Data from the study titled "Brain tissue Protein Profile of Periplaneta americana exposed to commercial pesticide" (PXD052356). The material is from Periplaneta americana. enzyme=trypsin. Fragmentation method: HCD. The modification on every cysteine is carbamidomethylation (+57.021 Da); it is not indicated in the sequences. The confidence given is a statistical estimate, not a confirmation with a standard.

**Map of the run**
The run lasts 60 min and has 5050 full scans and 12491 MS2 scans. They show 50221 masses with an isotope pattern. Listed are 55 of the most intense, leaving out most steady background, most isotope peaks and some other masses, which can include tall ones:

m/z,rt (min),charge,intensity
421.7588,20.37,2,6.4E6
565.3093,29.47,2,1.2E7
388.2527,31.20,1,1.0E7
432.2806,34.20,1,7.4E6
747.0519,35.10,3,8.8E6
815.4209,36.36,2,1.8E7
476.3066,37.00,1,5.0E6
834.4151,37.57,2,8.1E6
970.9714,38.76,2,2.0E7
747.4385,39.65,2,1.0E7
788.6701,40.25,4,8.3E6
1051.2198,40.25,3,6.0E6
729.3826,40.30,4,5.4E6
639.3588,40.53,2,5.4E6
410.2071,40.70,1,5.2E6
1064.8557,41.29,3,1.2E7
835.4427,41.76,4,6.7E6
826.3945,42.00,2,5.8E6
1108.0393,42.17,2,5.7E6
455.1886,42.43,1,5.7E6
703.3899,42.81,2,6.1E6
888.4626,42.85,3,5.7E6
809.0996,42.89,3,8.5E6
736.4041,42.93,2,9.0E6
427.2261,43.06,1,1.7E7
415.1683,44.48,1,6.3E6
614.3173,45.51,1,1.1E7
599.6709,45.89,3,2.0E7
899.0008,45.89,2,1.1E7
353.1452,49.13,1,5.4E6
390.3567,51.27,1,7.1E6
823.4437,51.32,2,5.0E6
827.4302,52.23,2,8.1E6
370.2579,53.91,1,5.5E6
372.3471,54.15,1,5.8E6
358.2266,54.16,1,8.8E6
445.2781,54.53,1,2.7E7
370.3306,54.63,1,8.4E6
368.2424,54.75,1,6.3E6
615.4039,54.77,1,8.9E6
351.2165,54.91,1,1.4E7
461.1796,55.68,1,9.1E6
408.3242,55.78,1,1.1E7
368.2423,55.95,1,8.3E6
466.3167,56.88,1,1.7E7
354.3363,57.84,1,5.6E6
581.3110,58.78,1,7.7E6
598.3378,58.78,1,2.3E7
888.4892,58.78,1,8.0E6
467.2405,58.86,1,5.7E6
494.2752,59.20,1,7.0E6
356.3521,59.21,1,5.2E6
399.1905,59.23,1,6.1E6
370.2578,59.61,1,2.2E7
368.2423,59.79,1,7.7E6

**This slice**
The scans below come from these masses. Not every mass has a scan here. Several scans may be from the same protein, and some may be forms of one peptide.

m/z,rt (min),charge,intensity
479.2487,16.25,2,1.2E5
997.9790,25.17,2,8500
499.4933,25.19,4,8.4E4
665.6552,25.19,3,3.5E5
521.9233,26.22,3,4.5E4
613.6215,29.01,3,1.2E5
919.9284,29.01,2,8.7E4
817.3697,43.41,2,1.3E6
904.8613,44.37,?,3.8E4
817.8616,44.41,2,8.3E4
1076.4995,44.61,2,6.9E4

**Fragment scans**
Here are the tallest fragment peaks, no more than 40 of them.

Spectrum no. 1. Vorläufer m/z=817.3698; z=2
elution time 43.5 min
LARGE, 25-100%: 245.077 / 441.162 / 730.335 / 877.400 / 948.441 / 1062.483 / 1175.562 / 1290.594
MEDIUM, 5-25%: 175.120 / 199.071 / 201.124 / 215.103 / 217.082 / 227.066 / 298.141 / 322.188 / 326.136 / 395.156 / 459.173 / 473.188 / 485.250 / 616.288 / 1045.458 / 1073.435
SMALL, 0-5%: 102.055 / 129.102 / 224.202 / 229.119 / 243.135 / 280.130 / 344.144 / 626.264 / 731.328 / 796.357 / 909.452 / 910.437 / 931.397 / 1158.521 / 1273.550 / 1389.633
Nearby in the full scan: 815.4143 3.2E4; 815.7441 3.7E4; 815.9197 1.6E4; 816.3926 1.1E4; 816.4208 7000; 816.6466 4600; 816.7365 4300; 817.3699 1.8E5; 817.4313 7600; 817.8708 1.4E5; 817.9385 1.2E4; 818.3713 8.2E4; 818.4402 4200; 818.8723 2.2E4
Putative IDs: {"EDVDLNAFNMYFR": "99%"}
Source protein: Uncharacterized protein (ANN_14359, A0ABQ8SW38)
Ions assigned: 175.120 [y1], 322.188 [y2], 485.250 [y3], 616.288 [y4], 730.335 [y5], 877.400 [y6], 948.441 [y7], 1062.483 [y8], 1175.562 [y9], 1290.594 [y10], 245.077 [b2], 344.144 [b3], 459.173 [b4], 1045.458 [y8-17], 227.066 [b2-18], 326.136 [b3-18], 441.162 [b4-18], 102.055 [a1], 217.082 [a2], 201.124 [int(DL-28)], 215.103 [int(DV)], 229.119 [int(DL)]

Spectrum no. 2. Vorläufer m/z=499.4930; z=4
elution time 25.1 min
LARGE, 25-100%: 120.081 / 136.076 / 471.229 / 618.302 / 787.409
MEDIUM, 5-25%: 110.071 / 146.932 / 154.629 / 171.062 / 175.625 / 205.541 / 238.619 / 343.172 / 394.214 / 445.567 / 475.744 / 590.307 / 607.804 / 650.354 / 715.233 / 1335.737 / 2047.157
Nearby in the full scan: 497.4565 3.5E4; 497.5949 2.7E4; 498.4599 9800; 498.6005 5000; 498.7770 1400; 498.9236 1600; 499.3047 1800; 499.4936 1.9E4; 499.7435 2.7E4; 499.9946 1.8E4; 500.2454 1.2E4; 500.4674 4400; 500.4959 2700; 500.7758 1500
Putative IDs: {"RGEQFYYTYHQIYAR": "99%"}
Source protein: Uncharacterized protein (ANN_14359, A0ABQ8SW38)
Ions assigned: 650.354 [y5], 787.409 [y6], 394.214 [y6^2], 475.744 [y7^2], 607.804 [y9^2], 343.172 [b3], 471.229 [b4], 618.302 [b5], 590.307 [a5], 110.071 [imm H], 120.081 [imm F], 136.076 [imm Y]

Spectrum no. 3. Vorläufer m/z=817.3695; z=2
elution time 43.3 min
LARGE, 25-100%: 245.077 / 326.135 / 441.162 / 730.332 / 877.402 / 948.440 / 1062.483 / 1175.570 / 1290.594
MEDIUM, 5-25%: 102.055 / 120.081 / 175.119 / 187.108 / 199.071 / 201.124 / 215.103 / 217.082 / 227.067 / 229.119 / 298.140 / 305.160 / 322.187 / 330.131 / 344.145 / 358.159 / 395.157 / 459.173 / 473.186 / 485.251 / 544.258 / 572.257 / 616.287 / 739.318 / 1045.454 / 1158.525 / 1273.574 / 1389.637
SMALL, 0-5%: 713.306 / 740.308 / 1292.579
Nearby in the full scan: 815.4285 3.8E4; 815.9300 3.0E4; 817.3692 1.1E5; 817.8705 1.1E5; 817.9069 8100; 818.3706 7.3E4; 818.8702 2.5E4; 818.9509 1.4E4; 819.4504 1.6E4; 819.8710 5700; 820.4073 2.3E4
Same precursor as scan 1 and at about the same time. The peaks in common include that scan's y3, y4, y5, y6, y7, y8, y9 and y10.
Putative IDs: {"EDVDLNAFNMYFR": "99%"}
Source protein: Uncharacterized protein (ANN_14359, A0ABQ8SW38)
Ions assigned: 175.119 [y1], 322.187 [y2], 485.251 [y3], 616.287 [y4], 730.332 [y5], 877.402 [y6], 948.440 [y7], 1062.483 [y8], 1175.570 [y9], 1290.594 [y10], 245.077 [b2], 344.145 [b3], 459.173 [b4], 572.257 [b5], 305.160 [y2-17], 713.306 [y5-17], 1045.454 [y8-17], 1273.574 [y10-17], 227.067 [b2-18], 326.135 [b3-18], 441.162 [b4-18], 740.308 [b7-17], 102.055 [a1], 217.082 [a2], 544.258 [a5], 187.108 [int(DV-28)], 201.124 [int(DL-28)], 215.103 [int(DV)], 229.119 [int(DL)], 330.131 [int(DVD)], 120.081 [imm F]

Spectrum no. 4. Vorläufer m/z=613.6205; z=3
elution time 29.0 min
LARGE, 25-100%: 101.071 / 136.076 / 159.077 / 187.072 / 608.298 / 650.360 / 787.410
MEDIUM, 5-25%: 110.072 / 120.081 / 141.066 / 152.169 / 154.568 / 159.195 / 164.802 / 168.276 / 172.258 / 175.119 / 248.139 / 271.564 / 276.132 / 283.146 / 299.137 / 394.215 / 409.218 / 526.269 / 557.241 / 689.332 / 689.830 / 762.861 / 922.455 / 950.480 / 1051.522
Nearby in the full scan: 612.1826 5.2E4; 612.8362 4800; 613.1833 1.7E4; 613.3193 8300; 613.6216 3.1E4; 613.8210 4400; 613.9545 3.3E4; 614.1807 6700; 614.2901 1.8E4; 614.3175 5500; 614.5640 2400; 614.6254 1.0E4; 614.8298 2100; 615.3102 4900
Compared with scan 2, the neutral mass is about 156.10 Da lighter. The peaks in common include that scan's y5, y6 and y6^2. Shifted by that mass: that scan's b3 to 187.072 (b2 here).
Putative IDs: {"GEQFYYTYHQIYAR": "99%"}
Source protein: Uncharacterized protein (ANN_14359, A0ABQ8SW38)
Ions assigned: 175.119 [y1], 409.218 [y3], 650.360 [y5], 787.410 [y6], 394.215 [y6^2], 950.480 [y7], 1051.522 [y8], 526.269 [y8^2], 689.332 [y10^2], 762.861 [y11^2], 187.072 [b2], 159.077 [a2], 248.139 [int(QF-28)], 276.132 [int(QF)], 101.071 [imm Q], 110.072 [imm H], 120.081 [imm F], 136.076 [imm Y], 689.830 [y10^2+i]

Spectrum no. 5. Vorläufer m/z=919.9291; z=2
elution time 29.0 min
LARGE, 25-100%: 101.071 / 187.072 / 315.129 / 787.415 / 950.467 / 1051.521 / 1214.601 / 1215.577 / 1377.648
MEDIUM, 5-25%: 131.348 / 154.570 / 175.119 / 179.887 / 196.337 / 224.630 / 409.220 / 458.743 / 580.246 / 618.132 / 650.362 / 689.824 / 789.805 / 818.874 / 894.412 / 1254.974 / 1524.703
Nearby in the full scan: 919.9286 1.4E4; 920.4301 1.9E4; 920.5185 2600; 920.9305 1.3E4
The same neutral mass as scan 4, at another charge and at about the same time. The peaks in common include that scan's b2, y1, y3, y5, y6, y7 and y8.
Putative IDs: {"GEQFYYTYHQIYAR": "99%"}
Source protein: Uncharacterized protein (ANN_14359, A0ABQ8SW38)
Ions assigned: 175.119 [y1], 409.220 [y3], 650.362 [y5], 787.415 [y6], 950.467 [y7], 1051.521 [y8], 1214.601 [y9], 1377.648 [y10], 1524.703 [y11], 187.072 [b2], 315.129 [b3], 101.071 [imm Q]

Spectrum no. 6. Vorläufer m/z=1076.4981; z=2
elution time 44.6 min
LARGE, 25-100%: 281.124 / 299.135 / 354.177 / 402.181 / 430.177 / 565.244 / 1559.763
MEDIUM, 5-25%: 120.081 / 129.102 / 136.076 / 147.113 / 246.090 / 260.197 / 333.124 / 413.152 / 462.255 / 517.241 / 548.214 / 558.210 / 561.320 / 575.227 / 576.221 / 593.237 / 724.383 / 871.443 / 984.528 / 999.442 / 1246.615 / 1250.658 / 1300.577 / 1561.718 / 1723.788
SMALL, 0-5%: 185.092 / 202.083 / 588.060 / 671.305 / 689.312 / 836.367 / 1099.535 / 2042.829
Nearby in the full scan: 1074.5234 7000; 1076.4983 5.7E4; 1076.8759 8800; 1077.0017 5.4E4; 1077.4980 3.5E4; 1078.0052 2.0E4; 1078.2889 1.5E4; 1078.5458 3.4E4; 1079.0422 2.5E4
Putative IDs: {"PSNMYPTDFDLFYVSDIK": "99%"}
Source protein: Uncharacterized protein (ANN_14359, A0ABQ8SW38)
Ions assigned: 147.113 [y1], 260.197 [y2], 462.255 [y4], 561.320 [y5], 724.383 [y6], 871.443 [y7], 984.528 [y8], 1559.763 [y13], 185.092 [b2], 299.135 [b3], 430.177 [b4], 593.237 [b5], 129.102 [y1-18], 281.124 [b3-18], 413.152 [b4-17], 575.227 [b5-18], 576.221 [b5-17], 402.181 [a4], 565.244 [a5], 202.083 [int(SN)], 246.090 [int(NM)], 333.124 [int(SNM)], 689.312 [int(PTDFDL)], 120.081 [imm F], 136.076 [imm Y]

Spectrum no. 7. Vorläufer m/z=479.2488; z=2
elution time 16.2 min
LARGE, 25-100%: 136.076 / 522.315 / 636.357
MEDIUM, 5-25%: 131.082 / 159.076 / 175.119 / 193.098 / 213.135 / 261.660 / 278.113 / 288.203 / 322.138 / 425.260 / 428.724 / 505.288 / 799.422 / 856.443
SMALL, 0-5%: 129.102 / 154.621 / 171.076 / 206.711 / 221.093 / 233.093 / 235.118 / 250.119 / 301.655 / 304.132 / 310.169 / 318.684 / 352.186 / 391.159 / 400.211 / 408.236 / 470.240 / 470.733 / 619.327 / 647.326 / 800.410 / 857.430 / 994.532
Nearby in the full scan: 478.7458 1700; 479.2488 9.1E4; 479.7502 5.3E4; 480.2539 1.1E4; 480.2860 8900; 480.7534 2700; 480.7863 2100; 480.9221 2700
Putative IDs: {"TGYNPHLR": "99%"}
Source protein: Uncharacterized protein (ANN_14359, A0ABQ8SW38)
Ions assigned: 175.119 [y1], 288.203 [y2], 425.260 [y3], 522.315 [y4], 261.660 [y4^2], 636.357 [y5], 318.684 [y5^2], 799.422 [y6], 400.211 [y6^2], 856.443 [y7], 428.724 [y7^2], 159.076 [b2], 322.138 [b3], 408.236 [y3-17], 505.288 [y4-17], 619.327 [y5-17], 310.169 [y5-17^2], 304.132 [b3-18], 131.082 [a2], 470.240 [precursor-18^2], 470.733 [precursor-17^2], 193.098 [int(GY-28)], 221.093 [int(GY)], 235.118 [int(PH)], 250.119 [int(YN-28)], 278.113 [int(YN)], 136.076 [imm Y]

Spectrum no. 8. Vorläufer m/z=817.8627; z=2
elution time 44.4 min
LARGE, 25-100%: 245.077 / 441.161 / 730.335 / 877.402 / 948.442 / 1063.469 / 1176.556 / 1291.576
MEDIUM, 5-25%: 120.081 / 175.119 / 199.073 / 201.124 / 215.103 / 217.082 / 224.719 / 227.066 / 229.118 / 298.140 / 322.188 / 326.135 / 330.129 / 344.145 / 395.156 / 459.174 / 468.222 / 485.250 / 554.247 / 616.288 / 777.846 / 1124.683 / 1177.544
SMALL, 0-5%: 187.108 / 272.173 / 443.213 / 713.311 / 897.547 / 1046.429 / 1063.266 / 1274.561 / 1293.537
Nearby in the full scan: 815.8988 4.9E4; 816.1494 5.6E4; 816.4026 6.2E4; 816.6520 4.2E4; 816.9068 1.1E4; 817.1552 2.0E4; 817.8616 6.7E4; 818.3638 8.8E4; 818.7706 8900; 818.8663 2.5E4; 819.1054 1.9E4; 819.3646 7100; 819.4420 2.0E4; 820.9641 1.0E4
Relative to scan 1, the neutral mass is about 0.99 Da heavier. Shared peaks include that scan's b4, y1, y2, y3, y4, y5, y6 and y7. Shifted by that mass: scan 1's y8 to 1063.469, y9 to 1176.556, y10 to 1291.576.
Putative IDs: {"EDVDLN(deam)AFNMYFR": "99%"}
Source protein: Uncharacterized protein (ANN_14359, A0ABQ8SW38)
Ions assigned: 175.119 [y1], 322.188 [y2], 485.250 [y3], 616.288 [y4], 730.335 [y5], 877.402 [y6], 948.442 [y7], 1063.469 [y8], 1176.556 [y9], 1291.576 [y10], 245.077 [b2], 344.145 [b3], 459.174 [b4], 468.222 [y3-17], 713.311 [y5-17], 1274.561 [y10-17], 227.066 [b2-18], 326.135 [b3-18], 441.161 [b4-18], 554.247 [b5-18], 217.082 [a2], 187.108 [int(DV-28)], 201.124 [int(DL-28)], 215.103 [int(DV)], 229.118 [int(DL)], 330.129 [int(DVD)], 443.213 [int(DVDL)], 120.081 [imm F]

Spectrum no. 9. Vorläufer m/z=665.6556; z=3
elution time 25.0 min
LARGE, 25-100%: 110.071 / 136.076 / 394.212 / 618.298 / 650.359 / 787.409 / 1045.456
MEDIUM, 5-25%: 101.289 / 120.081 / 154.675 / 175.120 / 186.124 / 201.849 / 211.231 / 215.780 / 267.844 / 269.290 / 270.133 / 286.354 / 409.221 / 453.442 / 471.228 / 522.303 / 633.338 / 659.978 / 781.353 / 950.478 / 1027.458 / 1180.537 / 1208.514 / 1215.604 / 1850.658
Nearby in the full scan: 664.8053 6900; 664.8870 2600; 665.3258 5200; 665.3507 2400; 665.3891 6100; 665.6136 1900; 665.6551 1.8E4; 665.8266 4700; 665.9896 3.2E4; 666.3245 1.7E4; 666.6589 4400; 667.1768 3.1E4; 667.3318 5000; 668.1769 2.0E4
Same neutral mass as scan 2, at another charge and at about the same time. Shared peaks include that scan's b4, b5, y5, y6 and y6^2.
Putative IDs: {"RGEQFYYTYHQIYAR": "99%"}
Source protein: Uncharacterized protein (ANN_14359, A0ABQ8SW38)
Ions assigned: 175.120 [y1], 409.221 [y3], 522.303 [y4], 650.359 [y5], 787.409 [y6], 394.212 [y6^2], 950.478 [y7], 471.228 [b4], 618.298 [b5], 781.353 [b6], 1045.456 [b8], 1208.514 [b9], 633.338 [y5-17], 1027.458 [b8-18], 1180.537 [a9], 659.978 [precursor-17^3], 110.071 [imm H], 120.081 [imm F], 136.076 [imm Y]

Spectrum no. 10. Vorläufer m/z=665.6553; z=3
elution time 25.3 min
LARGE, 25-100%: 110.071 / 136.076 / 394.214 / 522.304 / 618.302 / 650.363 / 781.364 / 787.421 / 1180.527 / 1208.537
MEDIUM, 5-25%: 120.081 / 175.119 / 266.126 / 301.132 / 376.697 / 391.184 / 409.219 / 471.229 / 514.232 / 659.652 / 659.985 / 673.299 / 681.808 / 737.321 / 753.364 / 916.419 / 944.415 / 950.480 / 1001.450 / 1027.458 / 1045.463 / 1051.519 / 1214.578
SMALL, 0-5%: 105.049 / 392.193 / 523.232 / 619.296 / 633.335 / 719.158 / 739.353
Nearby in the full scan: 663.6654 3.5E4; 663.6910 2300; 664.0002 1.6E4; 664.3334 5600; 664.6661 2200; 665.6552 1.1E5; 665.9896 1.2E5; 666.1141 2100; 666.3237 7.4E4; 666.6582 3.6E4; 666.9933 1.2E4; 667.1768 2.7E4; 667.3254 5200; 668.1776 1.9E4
The same precursor as scan 9 and at about the same time. Shared peaks include that scan's b9, y1, y3, y4, y5, y6, y6^2 and y7.
Putative IDs: {"RGEQFYYTYHQIYAR": "99%"}
Source protein: Uncharacterized protein (ANN_14359, A0ABQ8SW38)
Ions assigned: 175.119 [y1], 409.219 [y3], 522.304 [y4], 650.363 [y5], 787.421 [y6], 394.214 [y6^2], 950.480 [y7], 1051.519 [y8], 1214.578 [y9], 471.229 [b4], 618.302 [b5], 781.364 [b6], 391.184 [b6^2], 944.415 [b7], 1045.463 [b8], 523.232 [b8^2], 1208.537 [b9], 673.299 [b10^2], 737.321 [b11^2], 392.193 [y3-17], 633.335 [y5-17], 1027.458 [b8-18], 514.232 [b8-18^2], 753.364 [a6], 659.652 [precursor-18^3], 659.985 [precursor-17^3], 266.126 [int(HQ)], 110.071 [imm H], 120.081 [imm F], 136.076 [imm Y]

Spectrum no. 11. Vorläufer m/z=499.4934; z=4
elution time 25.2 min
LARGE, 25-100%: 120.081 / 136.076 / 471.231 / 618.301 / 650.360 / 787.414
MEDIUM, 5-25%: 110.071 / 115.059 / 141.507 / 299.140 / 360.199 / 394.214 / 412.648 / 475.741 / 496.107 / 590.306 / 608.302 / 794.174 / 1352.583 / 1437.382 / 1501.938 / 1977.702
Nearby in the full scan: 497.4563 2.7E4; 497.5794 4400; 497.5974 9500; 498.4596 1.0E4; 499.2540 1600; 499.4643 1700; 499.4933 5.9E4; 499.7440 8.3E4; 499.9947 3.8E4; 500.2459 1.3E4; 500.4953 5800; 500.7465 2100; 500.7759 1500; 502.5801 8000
Same neutral mass as scan 10, at another charge and at about the same time. The peaks in common include scan 10's b4, b5, y5, y6 and y6^2.
Putative IDs: {"RGEQFYYTYHQIYAR": "90%"}
Source protein: Uncharacterized protein (ANN_14359, A0ABQ8SW38)
Ions assigned: 650.360 [y5], 787.414 [y6], 394.214 [y6^2], 475.741 [y7^2], 471.231 [b4], 618.301 [b5], 590.306 [a5], 110.071 [imm H], 120.081 [imm F], 136.076 [imm Y]

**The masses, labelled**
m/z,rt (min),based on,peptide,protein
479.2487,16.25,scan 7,TGYNPHLR,Uncharacterized protein (A0ABQ8SW38)
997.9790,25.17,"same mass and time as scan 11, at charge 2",RGEQFYYTYHQIYAR,Uncharacterized protein (A0ABQ8SW38)
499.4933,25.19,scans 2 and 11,RGEQFYYTYHQIYAR,Uncharacterized protein (A0ABQ8SW38)
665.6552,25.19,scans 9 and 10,RGEQFYYTYHQIYAR,Uncharacterized protein (A0ABQ8SW38)
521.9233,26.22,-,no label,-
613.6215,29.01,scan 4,GEQFYYTYHQIYAR,Uncharacterized protein (A0ABQ8SW38)
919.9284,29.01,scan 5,GEQFYYTYHQIYAR,Uncharacterized protein (A0ABQ8SW38)
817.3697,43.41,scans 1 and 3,EDVDLNAFNMYFR,Uncharacterized protein (A0ABQ8SW38)
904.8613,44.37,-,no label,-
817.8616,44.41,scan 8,EDVDLN(deam)AFNMYFR,Uncharacterized protein (A0ABQ8SW38)
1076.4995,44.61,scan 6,PSNMYPTDFDLFYVSDIK,Uncharacterized protein (A0ABQ8SW38)

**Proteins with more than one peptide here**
- Scans 1, 2, 3, 4, 5, 6, 7, 8, 9, 10 and 11: 5 peptides of Uncharacterized protein (ANN_14359, A0ABQ8SW38). These scans cover residues 190-202, 221-235, 259-266 and 277-294 of its 664 residues.